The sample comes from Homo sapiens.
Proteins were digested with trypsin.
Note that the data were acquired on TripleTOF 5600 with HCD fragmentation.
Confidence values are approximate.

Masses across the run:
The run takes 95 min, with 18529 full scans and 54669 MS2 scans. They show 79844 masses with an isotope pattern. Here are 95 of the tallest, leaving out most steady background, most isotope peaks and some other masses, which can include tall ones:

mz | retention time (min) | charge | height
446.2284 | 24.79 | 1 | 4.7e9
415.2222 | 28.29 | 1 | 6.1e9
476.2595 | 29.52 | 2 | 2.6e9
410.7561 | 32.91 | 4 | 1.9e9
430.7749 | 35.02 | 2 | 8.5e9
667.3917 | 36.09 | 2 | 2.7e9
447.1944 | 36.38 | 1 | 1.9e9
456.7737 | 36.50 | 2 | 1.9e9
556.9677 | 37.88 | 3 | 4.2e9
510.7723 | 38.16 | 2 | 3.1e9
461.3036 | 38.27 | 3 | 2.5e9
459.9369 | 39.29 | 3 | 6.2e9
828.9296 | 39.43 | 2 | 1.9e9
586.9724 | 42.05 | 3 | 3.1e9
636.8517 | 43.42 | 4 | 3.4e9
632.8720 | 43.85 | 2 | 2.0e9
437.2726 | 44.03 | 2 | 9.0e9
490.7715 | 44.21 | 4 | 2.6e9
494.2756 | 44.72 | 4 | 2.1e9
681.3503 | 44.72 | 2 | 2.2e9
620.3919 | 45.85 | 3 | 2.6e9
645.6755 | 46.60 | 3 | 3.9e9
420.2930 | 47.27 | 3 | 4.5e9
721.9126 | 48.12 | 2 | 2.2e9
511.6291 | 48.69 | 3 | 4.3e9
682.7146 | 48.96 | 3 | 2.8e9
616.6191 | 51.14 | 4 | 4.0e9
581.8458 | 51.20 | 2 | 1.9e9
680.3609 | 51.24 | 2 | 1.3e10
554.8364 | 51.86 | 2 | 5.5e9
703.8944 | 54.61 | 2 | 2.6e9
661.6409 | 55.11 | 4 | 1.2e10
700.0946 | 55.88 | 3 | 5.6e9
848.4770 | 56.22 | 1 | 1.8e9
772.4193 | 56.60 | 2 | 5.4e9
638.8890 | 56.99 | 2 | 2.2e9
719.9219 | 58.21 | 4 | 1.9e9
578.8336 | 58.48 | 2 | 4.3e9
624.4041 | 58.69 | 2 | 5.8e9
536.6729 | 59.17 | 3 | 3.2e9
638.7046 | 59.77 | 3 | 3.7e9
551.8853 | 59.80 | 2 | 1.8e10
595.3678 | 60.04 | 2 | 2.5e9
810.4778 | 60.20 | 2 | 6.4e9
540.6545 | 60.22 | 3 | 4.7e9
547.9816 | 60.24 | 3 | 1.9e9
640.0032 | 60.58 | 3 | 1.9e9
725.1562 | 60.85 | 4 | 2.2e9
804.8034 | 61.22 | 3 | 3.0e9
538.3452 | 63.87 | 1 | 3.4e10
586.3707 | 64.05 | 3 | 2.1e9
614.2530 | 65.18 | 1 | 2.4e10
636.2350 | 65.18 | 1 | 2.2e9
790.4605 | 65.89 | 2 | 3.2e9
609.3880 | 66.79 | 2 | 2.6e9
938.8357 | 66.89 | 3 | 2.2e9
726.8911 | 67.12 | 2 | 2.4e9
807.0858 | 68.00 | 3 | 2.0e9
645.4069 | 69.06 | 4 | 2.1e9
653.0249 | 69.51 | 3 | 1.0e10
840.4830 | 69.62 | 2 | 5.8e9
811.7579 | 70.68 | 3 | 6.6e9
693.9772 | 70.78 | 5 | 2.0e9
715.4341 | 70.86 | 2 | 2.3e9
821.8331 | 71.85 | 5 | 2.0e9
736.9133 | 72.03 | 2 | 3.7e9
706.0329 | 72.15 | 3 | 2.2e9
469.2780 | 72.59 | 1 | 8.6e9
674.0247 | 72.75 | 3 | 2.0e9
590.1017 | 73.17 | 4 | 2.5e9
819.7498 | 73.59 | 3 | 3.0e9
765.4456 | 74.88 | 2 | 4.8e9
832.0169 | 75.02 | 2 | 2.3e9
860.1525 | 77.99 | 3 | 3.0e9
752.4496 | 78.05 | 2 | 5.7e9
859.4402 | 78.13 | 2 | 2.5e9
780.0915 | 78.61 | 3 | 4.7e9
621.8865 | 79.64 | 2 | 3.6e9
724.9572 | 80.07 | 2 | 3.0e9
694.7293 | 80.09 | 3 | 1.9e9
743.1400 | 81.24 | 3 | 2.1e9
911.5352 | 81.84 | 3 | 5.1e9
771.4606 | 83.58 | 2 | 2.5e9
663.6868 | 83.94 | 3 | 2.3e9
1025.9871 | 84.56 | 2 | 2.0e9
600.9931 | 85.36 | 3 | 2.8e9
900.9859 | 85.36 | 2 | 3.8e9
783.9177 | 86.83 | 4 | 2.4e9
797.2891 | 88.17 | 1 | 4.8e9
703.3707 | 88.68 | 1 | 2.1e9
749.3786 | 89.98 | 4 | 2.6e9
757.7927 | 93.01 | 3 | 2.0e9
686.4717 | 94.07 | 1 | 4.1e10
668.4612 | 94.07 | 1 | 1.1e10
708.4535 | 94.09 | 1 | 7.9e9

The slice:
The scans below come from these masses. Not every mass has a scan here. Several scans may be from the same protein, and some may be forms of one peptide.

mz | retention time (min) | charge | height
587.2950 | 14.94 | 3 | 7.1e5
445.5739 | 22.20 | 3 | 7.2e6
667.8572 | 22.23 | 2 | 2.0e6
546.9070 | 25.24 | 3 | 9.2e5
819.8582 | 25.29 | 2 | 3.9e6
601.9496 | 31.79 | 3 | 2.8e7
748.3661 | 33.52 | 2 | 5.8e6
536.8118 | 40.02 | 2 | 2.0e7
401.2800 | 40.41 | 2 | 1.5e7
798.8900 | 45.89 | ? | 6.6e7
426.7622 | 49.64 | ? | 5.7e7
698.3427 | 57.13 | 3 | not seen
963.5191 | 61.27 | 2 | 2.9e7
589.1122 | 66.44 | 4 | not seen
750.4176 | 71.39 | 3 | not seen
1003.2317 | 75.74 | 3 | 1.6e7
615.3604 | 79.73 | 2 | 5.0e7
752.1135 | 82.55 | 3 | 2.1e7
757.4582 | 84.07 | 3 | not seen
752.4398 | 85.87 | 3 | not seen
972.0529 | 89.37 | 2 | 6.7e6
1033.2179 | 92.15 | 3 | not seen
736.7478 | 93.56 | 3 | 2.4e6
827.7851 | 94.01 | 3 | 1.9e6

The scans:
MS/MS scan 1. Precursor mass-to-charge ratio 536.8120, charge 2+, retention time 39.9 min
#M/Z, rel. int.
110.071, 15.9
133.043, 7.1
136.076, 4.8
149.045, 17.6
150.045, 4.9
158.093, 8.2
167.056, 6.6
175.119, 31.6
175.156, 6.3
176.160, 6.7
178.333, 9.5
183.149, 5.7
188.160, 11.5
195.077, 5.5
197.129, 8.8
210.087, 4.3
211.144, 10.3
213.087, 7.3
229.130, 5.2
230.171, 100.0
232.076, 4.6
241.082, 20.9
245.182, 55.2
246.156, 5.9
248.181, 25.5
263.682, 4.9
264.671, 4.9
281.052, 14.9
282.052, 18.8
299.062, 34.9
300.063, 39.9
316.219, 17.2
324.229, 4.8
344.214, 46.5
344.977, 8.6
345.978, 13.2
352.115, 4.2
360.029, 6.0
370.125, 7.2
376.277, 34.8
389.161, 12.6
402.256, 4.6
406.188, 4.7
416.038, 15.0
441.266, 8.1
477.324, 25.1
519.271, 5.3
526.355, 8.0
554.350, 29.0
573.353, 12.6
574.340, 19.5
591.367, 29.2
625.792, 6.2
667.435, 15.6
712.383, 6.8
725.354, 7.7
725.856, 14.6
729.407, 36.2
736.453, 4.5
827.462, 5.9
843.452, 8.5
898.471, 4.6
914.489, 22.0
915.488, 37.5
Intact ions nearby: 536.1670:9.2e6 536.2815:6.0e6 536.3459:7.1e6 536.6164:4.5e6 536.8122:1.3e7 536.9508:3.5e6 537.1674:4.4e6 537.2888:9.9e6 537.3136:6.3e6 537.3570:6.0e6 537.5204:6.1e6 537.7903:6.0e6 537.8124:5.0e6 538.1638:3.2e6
What it could be:
1. [TMT6plex]-NPLIC[Carbamidomethyl]AR | 99%
Assigned peaks: C(cam) immonium at 133.043, y1-NH3 at 158.093, y1 at 175.119, y2-NH3 at 229.130, tag ion at 230.171, y2 at 246.156, a1 at 316.219, internal PLI at 324.229, b1 at 344.214, y3-NH3 at 389.161, y3 at 406.188, b2 at 441.266, y4 at 519.271, a3 at 526.355, b3 at 554.350, b4 at 667.435, y6-NH3 at 712.383, y6 at 729.407, b5 at 827.462

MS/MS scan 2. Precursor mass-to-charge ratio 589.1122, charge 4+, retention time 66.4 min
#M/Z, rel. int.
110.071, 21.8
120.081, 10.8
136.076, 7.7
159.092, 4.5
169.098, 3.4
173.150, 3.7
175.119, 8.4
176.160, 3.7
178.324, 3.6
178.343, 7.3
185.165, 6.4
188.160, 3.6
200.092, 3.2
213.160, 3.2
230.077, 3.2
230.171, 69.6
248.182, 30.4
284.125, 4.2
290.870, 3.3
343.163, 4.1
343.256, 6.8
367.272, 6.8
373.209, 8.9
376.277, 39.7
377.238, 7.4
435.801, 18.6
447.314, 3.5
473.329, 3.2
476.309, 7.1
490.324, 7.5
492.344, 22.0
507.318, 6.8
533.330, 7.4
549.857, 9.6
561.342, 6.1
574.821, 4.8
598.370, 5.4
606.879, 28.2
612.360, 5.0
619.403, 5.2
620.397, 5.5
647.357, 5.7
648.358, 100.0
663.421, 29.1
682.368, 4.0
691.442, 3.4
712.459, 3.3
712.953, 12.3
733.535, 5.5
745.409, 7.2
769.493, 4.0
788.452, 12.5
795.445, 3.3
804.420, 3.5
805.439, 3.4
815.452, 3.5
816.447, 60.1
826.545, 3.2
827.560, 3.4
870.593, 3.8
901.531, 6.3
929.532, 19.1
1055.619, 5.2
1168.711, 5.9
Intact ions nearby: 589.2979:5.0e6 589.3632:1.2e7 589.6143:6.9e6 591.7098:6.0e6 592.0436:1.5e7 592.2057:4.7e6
What it could be:
1. [TMT6plex]-FVGDPALVLNDIHK[TMT6plex]K[TMT6plex] | 99%
Assigned peaks: H immonium at 110.071, F immonium at 120.081, internal PA at 169.098, internal LV-CO at 185.165, internal LV at 213.160, internal ND at 230.077, tag ion at 230.171, internal DPA at 284.125, y3^3+ at 290.870, internal LND at 343.163, y2^2+ at 367.272, y1 at 376.277, b1 at 377.238, y3^2+ at 435.801, b2 at 476.309, y4^2+ at 492.344, b3 at 533.330, y5^2+ at 549.857, y6-NH3^2+ at 598.370, y6^2+ at 606.879, b4 at 648.358, y7^2+ at 663.421, y8^2+ at 712.953, y2 at 733.535, b5 at 745.409, y9^2+ at 769.493, a6 at 788.452, b6 at 816.447, y3 at 870.593, a7 at 901.531, b7 at 929.532

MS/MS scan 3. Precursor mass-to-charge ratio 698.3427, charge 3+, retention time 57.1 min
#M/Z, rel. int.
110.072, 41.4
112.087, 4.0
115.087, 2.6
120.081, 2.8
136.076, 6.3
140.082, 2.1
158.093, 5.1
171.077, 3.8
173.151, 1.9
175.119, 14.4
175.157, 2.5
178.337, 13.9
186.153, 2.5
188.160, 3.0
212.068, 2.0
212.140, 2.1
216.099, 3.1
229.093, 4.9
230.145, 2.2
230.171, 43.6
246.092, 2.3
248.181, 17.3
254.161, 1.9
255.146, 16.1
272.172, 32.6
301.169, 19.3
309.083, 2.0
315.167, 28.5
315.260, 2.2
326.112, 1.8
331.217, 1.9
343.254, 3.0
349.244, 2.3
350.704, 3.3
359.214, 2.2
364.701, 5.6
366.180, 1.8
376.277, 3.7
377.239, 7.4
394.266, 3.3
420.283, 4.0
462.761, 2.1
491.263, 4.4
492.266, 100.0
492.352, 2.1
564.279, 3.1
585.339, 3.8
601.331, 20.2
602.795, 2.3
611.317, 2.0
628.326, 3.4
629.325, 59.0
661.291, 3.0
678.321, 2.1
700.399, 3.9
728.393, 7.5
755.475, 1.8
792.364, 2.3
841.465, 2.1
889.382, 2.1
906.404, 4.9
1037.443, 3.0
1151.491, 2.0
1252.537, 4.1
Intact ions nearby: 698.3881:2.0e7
What it could be:
1. [TMT6plex]-FDHVITNMNNNYEPR | 99%
Assigned peaks: H immonium at 110.072, R-NH3 immonium at 112.087, F immonium at 120.081, Y immonium at 136.076, y1-NH3 at 158.093, y1 at 175.119, internal TN at 216.099, internal NN at 229.093, tag ion at 230.171, internal NM at 246.092, y2-H2O at 254.161, y2-NH3 at 255.146, y2 at 272.172, b3^2+ at 315.167, a1 at 349.244, b4^2+ at 364.701, b1 at 377.239, b6-H2O^2+ at 462.761, b2 at 492.266, y4 at 564.279, a3 at 601.331, b3-H2O at 611.317, b3 at 629.325, y5-NH3 at 661.291, y5 at 678.321, a4 at 700.399, b4 at 728.393, y6 at 792.364, y7-NH3 at 889.382, y7 at 906.404, y8 at 1037.443, y9 at 1151.491, y10 at 1252.537

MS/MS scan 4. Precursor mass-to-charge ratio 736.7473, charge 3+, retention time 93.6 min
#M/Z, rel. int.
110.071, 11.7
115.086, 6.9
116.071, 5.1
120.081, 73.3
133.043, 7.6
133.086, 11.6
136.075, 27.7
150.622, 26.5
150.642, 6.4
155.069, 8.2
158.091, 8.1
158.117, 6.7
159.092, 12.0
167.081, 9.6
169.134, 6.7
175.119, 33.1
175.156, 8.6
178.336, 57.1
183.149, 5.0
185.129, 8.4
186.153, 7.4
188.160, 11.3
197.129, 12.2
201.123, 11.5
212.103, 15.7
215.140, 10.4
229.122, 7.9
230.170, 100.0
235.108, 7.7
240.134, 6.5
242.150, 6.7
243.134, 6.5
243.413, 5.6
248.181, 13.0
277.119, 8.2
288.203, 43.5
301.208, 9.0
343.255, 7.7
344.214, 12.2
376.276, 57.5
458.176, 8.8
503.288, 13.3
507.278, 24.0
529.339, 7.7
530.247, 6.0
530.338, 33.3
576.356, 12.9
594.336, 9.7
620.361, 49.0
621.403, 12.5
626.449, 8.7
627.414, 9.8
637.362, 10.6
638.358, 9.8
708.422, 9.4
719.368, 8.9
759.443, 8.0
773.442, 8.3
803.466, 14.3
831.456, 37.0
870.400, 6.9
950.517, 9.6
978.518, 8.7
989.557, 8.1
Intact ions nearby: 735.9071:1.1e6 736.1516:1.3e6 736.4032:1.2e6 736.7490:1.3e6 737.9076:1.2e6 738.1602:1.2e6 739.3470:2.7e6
What it could be:
1. [TMT6plex]-NYLPNFIQSVLSSIDLR | 99%
Assigned peaks: F immonium at 120.081, Y immonium at 136.075, y1-NH3 at 158.091, y1 at 175.119, tag ion at 230.170, y2 at 288.203, b1 at 344.214, b2 at 507.278, b3 at 620.361, y7 at 803.466, b5 at 831.456, b6 at 978.518, y9 at 989.557

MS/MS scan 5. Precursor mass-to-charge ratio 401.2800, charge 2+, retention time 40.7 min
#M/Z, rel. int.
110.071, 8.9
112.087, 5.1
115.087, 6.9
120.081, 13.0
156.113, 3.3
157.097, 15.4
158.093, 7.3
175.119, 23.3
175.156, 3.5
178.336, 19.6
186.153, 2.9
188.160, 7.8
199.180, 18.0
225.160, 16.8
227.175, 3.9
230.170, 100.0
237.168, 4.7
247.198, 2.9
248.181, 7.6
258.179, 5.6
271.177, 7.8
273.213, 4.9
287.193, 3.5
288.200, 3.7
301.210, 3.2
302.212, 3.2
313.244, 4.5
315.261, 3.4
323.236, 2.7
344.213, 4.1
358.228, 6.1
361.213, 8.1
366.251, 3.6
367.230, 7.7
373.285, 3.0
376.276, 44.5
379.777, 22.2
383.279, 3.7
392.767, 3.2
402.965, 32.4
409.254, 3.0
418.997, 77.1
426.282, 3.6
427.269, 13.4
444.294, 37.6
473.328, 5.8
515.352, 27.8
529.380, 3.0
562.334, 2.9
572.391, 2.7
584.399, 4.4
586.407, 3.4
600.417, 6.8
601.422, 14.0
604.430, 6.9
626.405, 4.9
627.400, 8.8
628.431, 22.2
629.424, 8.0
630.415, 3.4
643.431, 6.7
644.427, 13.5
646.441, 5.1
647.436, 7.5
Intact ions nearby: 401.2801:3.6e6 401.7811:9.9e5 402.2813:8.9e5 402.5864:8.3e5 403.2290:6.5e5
What it could be: no peptide assigned

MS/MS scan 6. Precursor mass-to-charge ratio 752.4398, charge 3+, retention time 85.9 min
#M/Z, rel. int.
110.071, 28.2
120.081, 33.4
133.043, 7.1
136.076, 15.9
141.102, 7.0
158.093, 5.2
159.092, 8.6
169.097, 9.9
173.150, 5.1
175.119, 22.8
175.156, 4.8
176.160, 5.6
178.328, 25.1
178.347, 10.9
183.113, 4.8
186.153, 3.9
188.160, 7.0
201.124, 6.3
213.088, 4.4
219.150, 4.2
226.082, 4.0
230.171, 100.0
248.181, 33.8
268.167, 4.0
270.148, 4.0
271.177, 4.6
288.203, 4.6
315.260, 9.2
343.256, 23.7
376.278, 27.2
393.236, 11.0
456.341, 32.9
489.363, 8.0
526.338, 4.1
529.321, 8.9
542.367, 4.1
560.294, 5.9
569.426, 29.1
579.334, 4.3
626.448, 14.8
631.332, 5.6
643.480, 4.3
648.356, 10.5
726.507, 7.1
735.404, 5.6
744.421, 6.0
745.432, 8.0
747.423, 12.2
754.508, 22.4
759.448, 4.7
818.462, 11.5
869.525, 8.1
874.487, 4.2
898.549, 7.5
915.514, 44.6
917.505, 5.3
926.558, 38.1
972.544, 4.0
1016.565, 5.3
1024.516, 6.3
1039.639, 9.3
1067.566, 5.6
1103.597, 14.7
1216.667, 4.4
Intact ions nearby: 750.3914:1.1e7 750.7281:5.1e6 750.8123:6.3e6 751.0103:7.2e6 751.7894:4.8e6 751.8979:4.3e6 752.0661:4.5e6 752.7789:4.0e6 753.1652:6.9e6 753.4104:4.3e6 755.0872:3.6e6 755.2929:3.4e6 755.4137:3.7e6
What it could be:
1. [TMT6plex]-LIIGQN[Deamidated]GILSTPAVSC[Carbamidomethyl]IIR | 98%
Assigned peaks: C(cam) immonium at 133.043, internal PA-CO at 141.102, y1-NH3 at 158.093, internal PA at 169.097, y1 at 175.119, internal LS-H2O at 183.113, internal LS at 201.124, tag ion at 230.171, internal PAV at 268.167, internal TPA at 270.148, y2-NH3 at 271.177, y2 at 288.203, a1 at 315.260, b1 at 343.256, b2 at 456.341, b3 at 569.426, b4 at 626.448, y5-NH3 at 631.332, y5 at 648.356, a5 at 726.507, y6 at 747.423, b5 at 754.508, y7 at 818.462, b6 at 869.525, y8 at 915.514, b7 at 926.558, y9 at 1016.565, b8 at 1039.639, y10 at 1103.597, y11 at 1216.667

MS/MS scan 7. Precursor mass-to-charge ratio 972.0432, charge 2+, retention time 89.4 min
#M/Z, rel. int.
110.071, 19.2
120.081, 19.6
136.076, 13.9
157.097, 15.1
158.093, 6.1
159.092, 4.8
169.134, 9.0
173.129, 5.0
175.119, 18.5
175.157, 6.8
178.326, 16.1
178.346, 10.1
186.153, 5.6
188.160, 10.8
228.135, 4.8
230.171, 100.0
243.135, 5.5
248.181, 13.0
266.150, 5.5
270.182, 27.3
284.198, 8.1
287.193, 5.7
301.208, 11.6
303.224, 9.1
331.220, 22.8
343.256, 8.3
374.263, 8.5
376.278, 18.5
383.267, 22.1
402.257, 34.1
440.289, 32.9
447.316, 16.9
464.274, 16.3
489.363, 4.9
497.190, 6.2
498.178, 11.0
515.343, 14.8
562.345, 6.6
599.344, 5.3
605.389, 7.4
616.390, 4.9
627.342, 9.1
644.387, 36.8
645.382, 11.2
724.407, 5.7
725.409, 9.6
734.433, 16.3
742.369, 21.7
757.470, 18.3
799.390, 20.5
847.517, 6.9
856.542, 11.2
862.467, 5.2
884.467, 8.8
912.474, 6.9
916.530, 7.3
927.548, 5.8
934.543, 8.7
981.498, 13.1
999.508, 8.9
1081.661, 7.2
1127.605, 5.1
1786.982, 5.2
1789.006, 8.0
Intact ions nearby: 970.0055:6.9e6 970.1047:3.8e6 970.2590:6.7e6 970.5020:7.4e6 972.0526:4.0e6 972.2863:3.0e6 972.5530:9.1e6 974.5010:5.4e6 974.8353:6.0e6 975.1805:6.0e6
What it could be:
1. [TMT6plex]-TAIEIVVQMAAANGIGR | 75%
Assigned peaks: y1-NH3 at 158.093, y1 at 175.119, internal GIG at 228.135, tag ion at 230.171, a1 at 303.224, b1 at 331.220, a2 at 374.263, b2 at 402.257, internal IVVQ at 440.289, b3 at 515.343, a4 at 616.390, b4 at 644.387, b5 at 757.470, b6 at 856.542

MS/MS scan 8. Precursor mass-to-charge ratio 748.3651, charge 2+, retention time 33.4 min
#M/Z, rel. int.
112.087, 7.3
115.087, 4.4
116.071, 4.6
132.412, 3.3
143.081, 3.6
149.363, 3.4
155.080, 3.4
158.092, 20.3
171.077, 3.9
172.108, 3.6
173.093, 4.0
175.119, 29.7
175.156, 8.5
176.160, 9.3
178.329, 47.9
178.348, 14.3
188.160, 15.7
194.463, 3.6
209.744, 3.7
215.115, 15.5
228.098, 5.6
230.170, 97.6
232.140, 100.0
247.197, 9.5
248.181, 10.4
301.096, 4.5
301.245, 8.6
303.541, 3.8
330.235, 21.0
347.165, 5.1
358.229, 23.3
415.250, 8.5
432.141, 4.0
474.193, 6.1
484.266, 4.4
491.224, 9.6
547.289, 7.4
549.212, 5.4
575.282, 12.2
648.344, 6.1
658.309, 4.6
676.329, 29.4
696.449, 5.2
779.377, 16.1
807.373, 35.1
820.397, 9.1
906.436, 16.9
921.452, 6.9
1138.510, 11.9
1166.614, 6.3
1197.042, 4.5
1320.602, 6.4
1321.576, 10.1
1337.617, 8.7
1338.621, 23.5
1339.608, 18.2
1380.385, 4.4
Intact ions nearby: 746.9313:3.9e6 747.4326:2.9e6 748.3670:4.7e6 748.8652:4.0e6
What it could be:
1. [TMT6plex]-QGC[Carbamidomethyl]TMVVGSDGR | 99%
Assigned peaks: R-NH3 immonium at 112.087, y1-NH3 at 158.092, y1 at 175.119, y2-NH3 at 215.115, tag ion at 230.170, y2 at 232.140, a1 at 330.235, y3 at 347.165, b1 at 358.229, b2 at 415.250, y5-NH3 at 474.193, y5 at 491.224, a3 at 547.289, b3 at 575.282, b4-H2O at 658.309, b4 at 676.329, a5 at 779.377, b5 at 807.373, y8 at 820.397, b6 at 906.436, y9 at 921.452, y11 at 1138.510

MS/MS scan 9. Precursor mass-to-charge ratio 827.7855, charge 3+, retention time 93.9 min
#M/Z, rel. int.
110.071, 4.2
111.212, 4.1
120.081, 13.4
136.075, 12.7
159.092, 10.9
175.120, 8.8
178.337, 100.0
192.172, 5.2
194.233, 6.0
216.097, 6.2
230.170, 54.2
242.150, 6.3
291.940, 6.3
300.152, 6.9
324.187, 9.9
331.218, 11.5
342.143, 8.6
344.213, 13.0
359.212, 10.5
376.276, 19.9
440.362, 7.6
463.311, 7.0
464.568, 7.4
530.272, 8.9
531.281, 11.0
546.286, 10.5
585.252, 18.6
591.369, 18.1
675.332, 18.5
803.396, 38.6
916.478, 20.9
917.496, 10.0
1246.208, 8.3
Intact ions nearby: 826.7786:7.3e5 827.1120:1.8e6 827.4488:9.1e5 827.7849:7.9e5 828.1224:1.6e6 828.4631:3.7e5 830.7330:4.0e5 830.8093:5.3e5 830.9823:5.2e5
What it could be:
1. [TMT6plex]-NMAEQIIQEIYSQIQSK[TMT6plex] | 95%
Assigned peaks: Y immonium at 136.075, tag ion at 230.170, b1 at 344.213, y1 at 376.276, y2 at 463.311, b3 at 546.286, y3 at 591.369, b4 at 675.332, b5 at 803.396, b6 at 916.478

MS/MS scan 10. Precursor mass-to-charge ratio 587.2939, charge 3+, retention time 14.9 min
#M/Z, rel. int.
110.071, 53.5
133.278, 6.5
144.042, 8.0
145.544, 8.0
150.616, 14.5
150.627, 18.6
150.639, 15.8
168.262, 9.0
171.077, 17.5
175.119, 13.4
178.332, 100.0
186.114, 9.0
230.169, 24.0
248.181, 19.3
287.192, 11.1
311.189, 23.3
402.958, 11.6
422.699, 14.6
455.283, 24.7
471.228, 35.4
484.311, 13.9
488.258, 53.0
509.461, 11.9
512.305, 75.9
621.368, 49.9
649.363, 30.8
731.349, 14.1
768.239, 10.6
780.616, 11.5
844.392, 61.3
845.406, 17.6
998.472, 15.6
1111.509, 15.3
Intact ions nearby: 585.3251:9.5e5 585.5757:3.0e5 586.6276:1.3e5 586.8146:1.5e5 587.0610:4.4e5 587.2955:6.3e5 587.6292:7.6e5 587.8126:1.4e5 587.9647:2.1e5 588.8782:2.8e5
What it could be:
1. [TMT6plex]-GPAGHP[Oxidation]GPP[Oxidation]GADGAQGR | 90%
Assigned peaks: H immonium at 110.071, internal P[Oxidation]G at 171.077, y1 at 175.119, tag ion at 230.169, b1 at 287.192, y9^2+ at 422.699, b3 at 455.283, y10^2+ at 471.228, a4 at 484.311, y5 at 488.258, b4 at 512.305, a5 at 621.368, b5 at 649.363, y8 at 731.349, y9 at 844.392, y11 at 998.472, y12 at 1111.509

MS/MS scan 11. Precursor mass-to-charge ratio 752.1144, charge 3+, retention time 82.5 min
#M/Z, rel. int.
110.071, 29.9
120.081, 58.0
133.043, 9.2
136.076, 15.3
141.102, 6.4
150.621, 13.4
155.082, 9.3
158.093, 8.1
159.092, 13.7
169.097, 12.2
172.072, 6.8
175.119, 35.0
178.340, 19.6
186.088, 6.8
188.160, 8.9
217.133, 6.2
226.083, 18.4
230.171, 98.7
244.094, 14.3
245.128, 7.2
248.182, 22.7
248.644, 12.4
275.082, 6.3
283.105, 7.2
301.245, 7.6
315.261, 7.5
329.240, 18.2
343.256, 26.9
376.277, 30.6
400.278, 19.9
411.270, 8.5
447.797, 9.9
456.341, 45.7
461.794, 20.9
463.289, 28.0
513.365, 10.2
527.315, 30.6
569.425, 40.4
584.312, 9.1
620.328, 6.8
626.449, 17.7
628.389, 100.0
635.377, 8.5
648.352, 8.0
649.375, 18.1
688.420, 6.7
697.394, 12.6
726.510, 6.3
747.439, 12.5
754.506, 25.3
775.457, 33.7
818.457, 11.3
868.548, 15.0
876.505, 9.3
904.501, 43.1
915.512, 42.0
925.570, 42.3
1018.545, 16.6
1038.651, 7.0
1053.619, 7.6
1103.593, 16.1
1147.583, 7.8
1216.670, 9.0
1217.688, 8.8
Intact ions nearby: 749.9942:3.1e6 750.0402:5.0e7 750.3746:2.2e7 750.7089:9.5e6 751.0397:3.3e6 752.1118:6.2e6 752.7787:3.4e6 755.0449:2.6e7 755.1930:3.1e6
Compared with scan 6, the neutral mass is about 0.98 Da lighter. Shared peaks include scan 6's b4, b5, y1, y5, y7, y8, y10 and y11. Moved by the same mass: scan 6's b6 to 868.548, b7 to 925.570, b8 to 1038.651.
What it could be:
1. [TMT6plex]-LIIGQNGILSTPAVSC[Carbamidomethyl]IIR | 99%
Assigned peaks: C(cam) immonium at 133.043, y1-NH3 at 158.093, y1 at 175.119, tag ion at 230.171, a1 at 315.261, b1 at 343.256, b2 at 456.341, b3 at 569.425, b4 at 626.449, y5 at 648.352, a5 at 726.510, b5 at 754.506, y7 at 818.457, b6 at 868.548, y8 at 915.512, b7 at 925.570, b8 at 1038.651, y10 at 1103.593, y11 at 1216.670

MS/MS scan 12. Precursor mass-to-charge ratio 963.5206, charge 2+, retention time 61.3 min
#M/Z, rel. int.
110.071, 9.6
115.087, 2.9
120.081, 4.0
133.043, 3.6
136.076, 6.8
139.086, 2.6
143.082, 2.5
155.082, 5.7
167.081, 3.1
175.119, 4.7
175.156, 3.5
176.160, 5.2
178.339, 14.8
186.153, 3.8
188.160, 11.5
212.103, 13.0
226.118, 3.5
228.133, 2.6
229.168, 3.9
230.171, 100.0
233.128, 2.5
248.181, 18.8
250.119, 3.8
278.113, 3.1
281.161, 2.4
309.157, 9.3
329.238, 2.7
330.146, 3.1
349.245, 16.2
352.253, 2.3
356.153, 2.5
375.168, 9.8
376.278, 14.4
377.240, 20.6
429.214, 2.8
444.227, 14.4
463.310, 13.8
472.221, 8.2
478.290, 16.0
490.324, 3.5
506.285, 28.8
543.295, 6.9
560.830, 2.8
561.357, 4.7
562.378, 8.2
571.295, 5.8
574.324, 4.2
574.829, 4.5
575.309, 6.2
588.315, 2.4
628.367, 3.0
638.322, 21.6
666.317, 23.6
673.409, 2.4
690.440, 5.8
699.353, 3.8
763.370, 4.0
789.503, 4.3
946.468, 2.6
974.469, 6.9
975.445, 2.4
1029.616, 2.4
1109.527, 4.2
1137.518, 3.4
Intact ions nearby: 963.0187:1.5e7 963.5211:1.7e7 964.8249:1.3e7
What it could be:
1. [TMT6plex]-FEC[Carbamidomethyl]PPNYVQVSK[TMT6plex] | 99%
Assigned peaks: F immonium at 120.081, C(cam) immonium at 133.043, Y immonium at 136.076, tag ion at 230.171, internal PPN at 309.157, a1 at 349.245, internal PNY at 375.168, y1 at 376.278, b1 at 377.240, y2 at 463.310, internal PPNY at 472.221, a2 at 478.290, b2 at 506.285, y3 at 562.378, internal PPNYV at 571.295, a3 at 638.322, b3 at 666.317, y4-NH3 at 673.409, y4 at 690.440, internal PPNYVQ at 699.353, b4 at 763.370, y5 at 789.503, a6 at 946.468, b6 at 974.469, b7 at 1137.518

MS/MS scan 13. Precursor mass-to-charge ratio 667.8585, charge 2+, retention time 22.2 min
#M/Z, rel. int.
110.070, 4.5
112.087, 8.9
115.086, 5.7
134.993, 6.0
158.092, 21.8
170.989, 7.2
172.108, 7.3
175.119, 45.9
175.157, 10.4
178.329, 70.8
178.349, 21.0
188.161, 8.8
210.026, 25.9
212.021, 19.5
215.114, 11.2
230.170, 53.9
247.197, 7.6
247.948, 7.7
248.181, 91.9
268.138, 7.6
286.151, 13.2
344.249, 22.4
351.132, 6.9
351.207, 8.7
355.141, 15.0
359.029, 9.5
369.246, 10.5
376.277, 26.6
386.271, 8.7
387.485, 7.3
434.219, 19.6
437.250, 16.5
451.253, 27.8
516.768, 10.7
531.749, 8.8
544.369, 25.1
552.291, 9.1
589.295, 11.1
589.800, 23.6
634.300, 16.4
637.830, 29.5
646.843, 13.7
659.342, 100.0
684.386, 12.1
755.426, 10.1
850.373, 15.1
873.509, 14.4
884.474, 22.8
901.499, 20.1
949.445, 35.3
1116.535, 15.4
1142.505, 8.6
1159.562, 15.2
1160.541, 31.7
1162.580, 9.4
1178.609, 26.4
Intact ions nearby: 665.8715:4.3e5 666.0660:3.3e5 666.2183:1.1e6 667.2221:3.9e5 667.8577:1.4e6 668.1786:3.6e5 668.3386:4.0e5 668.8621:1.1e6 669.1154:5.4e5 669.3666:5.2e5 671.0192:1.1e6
What it could be:
1. [TMT6plex]-RVSEAEMAGR | 99%
Assigned peaks: R-NH3 immonium at 112.087, y1-NH3 at 158.092, y1 at 175.119, y2-NH3 at 215.114, tag ion at 230.170, y3-NH3 at 286.151, b1 at 386.271, y4 at 434.219, b6^2+ at 451.253, b7^2+ at 516.768, b8^2+ at 552.291, y6 at 634.300, precursor-NH3^2+ at 659.342, b4-NH3 at 684.386, b5-NH3 at 755.426, y8 at 850.373, b6-NH3 at 884.474, b6 at 901.499, y9 at 949.445

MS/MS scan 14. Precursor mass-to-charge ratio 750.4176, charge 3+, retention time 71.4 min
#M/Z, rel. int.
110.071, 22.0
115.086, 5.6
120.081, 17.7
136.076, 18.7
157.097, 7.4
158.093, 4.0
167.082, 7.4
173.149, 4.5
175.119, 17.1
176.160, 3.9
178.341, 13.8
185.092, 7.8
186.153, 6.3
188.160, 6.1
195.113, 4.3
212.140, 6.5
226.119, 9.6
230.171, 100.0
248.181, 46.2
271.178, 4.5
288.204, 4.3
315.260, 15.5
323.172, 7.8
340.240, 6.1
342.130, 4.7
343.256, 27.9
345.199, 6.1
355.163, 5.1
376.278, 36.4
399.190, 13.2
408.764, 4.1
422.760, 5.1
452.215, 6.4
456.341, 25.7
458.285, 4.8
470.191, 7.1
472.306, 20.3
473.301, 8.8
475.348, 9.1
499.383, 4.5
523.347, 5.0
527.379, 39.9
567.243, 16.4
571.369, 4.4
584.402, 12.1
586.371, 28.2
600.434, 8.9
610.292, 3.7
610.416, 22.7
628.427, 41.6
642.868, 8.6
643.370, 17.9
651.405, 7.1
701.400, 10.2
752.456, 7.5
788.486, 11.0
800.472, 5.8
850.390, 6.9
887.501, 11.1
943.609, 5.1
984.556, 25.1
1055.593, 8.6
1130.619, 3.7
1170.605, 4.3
What it could be:
1. [TMT6plex]-ILATPPQEDAPSVDIANIR | 99%
Assigned peaks: y1-NH3 at 158.093, y1 at 175.119, tag ion at 230.171, y2-NH3 at 271.178, y2 at 288.204, a1 at 315.260, internal PPQ at 323.172, b1 at 343.256, internal PQE at 355.163, internal PSVD at 399.190, internal PPQE at 452.215, b2 at 456.341, internal PQED at 470.191, a3 at 499.383, b3 at 527.379, internal PPQED at 567.243, y5 at 586.371, a4 at 600.434, b4-H2O at 610.416, b4 at 628.427, y6 at 701.400, y7 at 800.472, y8 at 887.501, y9 at 984.556, y10 at 1055.593

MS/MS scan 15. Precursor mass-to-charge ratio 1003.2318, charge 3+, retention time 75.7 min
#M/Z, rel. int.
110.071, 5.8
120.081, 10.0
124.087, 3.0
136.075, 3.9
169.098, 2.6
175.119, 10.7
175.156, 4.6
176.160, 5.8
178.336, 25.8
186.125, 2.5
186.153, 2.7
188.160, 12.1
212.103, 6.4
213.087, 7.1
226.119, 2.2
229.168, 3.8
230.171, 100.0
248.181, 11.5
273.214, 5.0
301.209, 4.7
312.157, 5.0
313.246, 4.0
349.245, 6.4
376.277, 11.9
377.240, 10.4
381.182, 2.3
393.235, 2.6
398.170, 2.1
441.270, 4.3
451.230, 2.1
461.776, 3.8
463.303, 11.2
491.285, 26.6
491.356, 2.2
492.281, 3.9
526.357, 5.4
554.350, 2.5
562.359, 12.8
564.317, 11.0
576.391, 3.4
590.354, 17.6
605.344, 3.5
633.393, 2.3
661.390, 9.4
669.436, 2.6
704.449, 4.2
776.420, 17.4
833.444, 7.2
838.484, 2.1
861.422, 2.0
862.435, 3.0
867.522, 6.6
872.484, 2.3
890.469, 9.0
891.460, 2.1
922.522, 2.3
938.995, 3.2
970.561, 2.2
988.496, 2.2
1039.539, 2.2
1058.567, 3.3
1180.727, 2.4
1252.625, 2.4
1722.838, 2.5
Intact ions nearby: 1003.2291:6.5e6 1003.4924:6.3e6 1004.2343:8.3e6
What it could be:
1. [TMT6plex]-FNVAN[Deamidated]GGPAPDVVSDK[TMT6plex]IYQISK[TMT6plex] | 99%
Assigned peaks: F immonium at 120.081, Y immonium at 136.075, internal GGP at 212.103, internal GPA at 226.119, tag ion at 230.171, internal PDV at 312.157, a1 at 349.245, y1 at 376.277, b1 at 377.240, internal PAPD at 381.182, y2 at 463.303, b2 at 491.285, a3 at 562.359, y3 at 576.391, b3 at 590.354, a4 at 633.393, b4 at 661.390, y7^2+ at 669.436, y4 at 704.449, b5 at 776.420, b6 at 833.444, y5 at 867.522, b7 at 890.469, b9 at 1058.567, b11-H2O at 1252.625

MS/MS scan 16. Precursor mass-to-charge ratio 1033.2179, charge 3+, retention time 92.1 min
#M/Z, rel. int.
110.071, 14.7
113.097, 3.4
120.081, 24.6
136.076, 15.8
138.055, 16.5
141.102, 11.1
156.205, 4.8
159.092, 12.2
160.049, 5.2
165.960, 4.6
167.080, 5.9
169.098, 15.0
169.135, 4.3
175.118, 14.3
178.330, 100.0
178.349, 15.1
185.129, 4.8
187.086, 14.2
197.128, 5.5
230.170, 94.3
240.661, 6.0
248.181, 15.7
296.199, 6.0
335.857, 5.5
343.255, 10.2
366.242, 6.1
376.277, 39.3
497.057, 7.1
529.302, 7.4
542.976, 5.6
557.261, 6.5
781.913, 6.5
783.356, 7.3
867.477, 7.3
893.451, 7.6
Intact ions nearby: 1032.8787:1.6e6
What it could be: no confident match

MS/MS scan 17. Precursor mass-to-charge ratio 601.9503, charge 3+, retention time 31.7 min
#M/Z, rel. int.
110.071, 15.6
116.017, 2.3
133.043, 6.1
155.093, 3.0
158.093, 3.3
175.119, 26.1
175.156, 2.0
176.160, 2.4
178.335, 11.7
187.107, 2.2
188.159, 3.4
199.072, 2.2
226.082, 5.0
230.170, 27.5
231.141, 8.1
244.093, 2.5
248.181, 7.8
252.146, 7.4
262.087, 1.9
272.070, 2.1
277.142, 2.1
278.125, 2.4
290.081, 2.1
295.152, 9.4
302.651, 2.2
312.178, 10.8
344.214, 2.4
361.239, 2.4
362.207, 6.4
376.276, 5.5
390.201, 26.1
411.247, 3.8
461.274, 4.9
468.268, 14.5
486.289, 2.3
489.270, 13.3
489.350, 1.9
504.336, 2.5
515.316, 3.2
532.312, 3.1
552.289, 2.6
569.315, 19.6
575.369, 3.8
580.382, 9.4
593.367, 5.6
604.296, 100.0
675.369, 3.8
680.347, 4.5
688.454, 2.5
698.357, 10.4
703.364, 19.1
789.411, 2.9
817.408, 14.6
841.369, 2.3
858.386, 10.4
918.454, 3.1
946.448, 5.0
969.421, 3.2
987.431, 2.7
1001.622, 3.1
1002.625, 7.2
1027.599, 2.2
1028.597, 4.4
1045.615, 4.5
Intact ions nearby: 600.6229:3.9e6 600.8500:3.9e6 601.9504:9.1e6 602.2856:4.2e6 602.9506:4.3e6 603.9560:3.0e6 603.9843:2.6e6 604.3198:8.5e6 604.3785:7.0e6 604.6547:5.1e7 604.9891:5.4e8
What it could be:
1. [TMT6plex]-C[Carbamidomethyl]VDVNEC[Carbamidomethyl]ETGVHR | 99%
Assigned peaks: H immonium at 110.071, C(cam) immonium at 133.043, y1-NH3 at 158.093, y1 at 175.119, internal NE-H2O at 226.082, tag ion at 230.170, internal NE at 244.093, internal EC[Carbamidomethyl]-CO at 262.087, internal EC[Carbamidomethyl]-H2O at 272.070, internal EC[Carbamidomethyl] at 290.081, y2-NH3 at 295.152, y2 at 312.178, a1 at 362.207, b1 at 390.201, y3 at 411.247, a2 at 461.274, y4 at 468.268, b2 at 489.270, y5-NH3 at 552.289, y5 at 569.315, b3 at 604.296, a4 at 675.369, y6-H2O at 680.347, y6 at 698.357, b4 at 703.364, a5 at 789.411, b5 at 817.408, y7-NH3 at 841.369, y7 at 858.386, a6 at 918.454, b6 at 946.448, y8-H2O at 969.421, y8 at 987.431

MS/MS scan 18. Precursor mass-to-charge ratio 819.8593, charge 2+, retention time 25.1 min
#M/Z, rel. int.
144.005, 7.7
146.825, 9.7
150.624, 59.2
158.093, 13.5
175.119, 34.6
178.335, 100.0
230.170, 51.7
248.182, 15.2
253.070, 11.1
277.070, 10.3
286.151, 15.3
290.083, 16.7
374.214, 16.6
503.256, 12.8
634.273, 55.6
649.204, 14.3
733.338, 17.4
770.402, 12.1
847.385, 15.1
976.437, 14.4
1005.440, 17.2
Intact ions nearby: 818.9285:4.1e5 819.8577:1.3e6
What it could be:
1. [TMT6plex]-C[Carbamidomethyl]EDVNEC[Carbamidomethyl]EAQR | 99%
Assigned peaks: y1-NH3 at 158.093, y1 at 175.119, tag ion at 230.170, y2-NH3 at 286.151, internal EC[Carbamidomethyl] at 290.083, y3 at 374.214, y4 at 503.256, b3 at 634.273, b4 at 733.338, b5 at 847.385, b6 at 976.437, y8 at 1005.440

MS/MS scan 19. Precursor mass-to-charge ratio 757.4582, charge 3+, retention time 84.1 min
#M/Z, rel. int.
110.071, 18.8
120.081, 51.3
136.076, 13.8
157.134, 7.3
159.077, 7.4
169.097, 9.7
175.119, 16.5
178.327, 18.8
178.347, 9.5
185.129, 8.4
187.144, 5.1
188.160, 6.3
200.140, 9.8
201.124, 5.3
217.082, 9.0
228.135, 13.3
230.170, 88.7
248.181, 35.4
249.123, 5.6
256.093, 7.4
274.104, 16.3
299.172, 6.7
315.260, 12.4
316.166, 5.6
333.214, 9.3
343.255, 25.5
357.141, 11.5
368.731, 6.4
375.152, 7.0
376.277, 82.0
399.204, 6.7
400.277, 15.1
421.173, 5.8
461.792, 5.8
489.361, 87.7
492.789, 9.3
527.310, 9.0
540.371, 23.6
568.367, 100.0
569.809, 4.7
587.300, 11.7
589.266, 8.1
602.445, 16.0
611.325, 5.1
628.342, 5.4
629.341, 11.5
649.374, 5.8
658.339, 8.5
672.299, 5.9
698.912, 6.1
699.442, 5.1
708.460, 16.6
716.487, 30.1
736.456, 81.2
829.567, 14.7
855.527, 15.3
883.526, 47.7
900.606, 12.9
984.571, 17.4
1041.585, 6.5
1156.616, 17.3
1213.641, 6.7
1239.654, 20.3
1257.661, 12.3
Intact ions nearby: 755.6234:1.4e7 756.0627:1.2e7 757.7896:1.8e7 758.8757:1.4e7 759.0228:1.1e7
What it could be:
1. [TMT6plex]-IGPAPAFTGDTIALNIIK[TMT6plex] | 99%
Assigned peaks: F immonium at 120.081, internal IA-CO at 157.134, internal TG at 159.077, internal PA at 169.097, internal IA at 185.129, internal LN-CO at 200.140, internal DT at 217.082, internal LN at 228.135, tag ion at 230.170, internal FT at 249.123, internal TGD-H2O at 256.093, internal TGD at 274.104, internal ALN at 299.172, a1 at 315.260, internal PAF at 316.166, b1 at 343.255, internal TGDT at 375.152, y1 at 376.277, b2 at 400.277, internal FTGD at 421.173, y2 at 489.361, a4 at 540.371, b4 at 568.367, internal PAFTGD at 589.266, y3 at 602.445, a6 at 708.460, y4 at 716.487, b6 at 736.456, y5 at 829.567, a7 at 855.527, b7 at 883.526, y6 at 900.606, b8 at 984.571, b9 at 1041.585, b10 at 1156.616, b11-H2O at 1239.654, b11 at 1257.661

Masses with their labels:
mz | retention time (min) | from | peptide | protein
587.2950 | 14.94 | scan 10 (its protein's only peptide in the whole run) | [TMT6plex]-GPAGHP[Oxidation]GPP[Oxidation]GADGAQGR | COL5A3 (rests on one peptide)
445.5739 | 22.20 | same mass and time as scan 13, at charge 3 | [TMT6plex]-RVSEAEMAGR | FBLN2
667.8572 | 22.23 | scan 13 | [TMT6plex]-RVSEAEMAGR | FBLN2
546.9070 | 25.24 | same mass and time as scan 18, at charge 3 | [TMT6plex]-C[Carbamidomethyl]EDVNEC[Carbamidomethyl]EAQR | FBLN2
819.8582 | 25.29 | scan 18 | [TMT6plex]-C[Carbamidomethyl]EDVNEC[Carbamidomethyl]EAQR | FBLN2
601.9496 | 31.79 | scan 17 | [TMT6plex]-C[Carbamidomethyl]VDVNEC[Carbamidomethyl]ETGVHR | FBLN2
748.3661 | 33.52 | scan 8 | [TMT6plex]-QGC[Carbamidomethyl]TMVVGSDGR | PGM5
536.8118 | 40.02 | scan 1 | [TMT6plex]-NPLIC[Carbamidomethyl]AR | FBLN2
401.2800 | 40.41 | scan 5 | unknown | -
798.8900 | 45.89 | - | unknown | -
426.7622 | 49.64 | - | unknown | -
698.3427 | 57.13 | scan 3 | [TMT6plex]-FDHVITNMNNNYEPR | C1QB
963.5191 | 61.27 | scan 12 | [TMT6plex]-FEC[Carbamidomethyl]PPNYVQVSK[TMT6plex] | FBLN2
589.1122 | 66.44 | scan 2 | [TMT6plex]-FVGDPALVLNDIHK[TMT6plex]K[TMT6plex] | DAG1
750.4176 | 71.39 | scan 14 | [TMT6plex]-ILATPPQEDAPSVDIANIR | TKT
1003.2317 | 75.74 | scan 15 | [TMT6plex]-FNVAN[Deamidated]GGPAPDVVSDK[TMT6plex]IYQISK[TMT6plex] | PGM5
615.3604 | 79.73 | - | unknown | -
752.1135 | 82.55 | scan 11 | [TMT6plex]-LIIGQNGILSTPAVSC[Carbamidomethyl]IIR | PGM5
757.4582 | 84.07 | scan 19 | [TMT6plex]-IGPAPAFTGDTIALNIIK[TMT6plex] | FBLN2
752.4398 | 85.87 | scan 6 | [TMT6plex]-LIIGQN[Deamidated]GILSTPAVSC[Carbamidomethyl]IIR | PGM5
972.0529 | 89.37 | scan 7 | [TMT6plex]-TAIEIVVQMAAANGIGR (uncertain) | PGM5, if the peptide is right
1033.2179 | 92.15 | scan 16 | unknown | -
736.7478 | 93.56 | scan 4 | [TMT6plex]-NYLPNFIQSVLSSIDLR | PGM5
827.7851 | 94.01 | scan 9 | [TMT6plex]-NMAEQIIQEIYSQIQSK[TMT6plex] | TKT

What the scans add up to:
- Scans 1, 12, 13, 17, 18 and 19: 6 peptides of Fibulin-2 (FBLN2, P98095). These scans cover residues 576-585, 839-845, 856-868, 941-951, 1054-1065 and 1106-1123 of its 1184 residues.
- Scans 4, 6, 8, 11 and 15: 4 peptides of Phosphoglucomutase-like protein 5 (PGM5, Q15124). These scans cover residues 39-55, 58-69, 91-109 and 136-157 of its 567 residues. Scan 7 may belong here too.
- Scans 9 and 14: 2 peptides of Transketolase (TKT, P29401). These scans cover residues 265-281 and 284-302 of its 623 residues.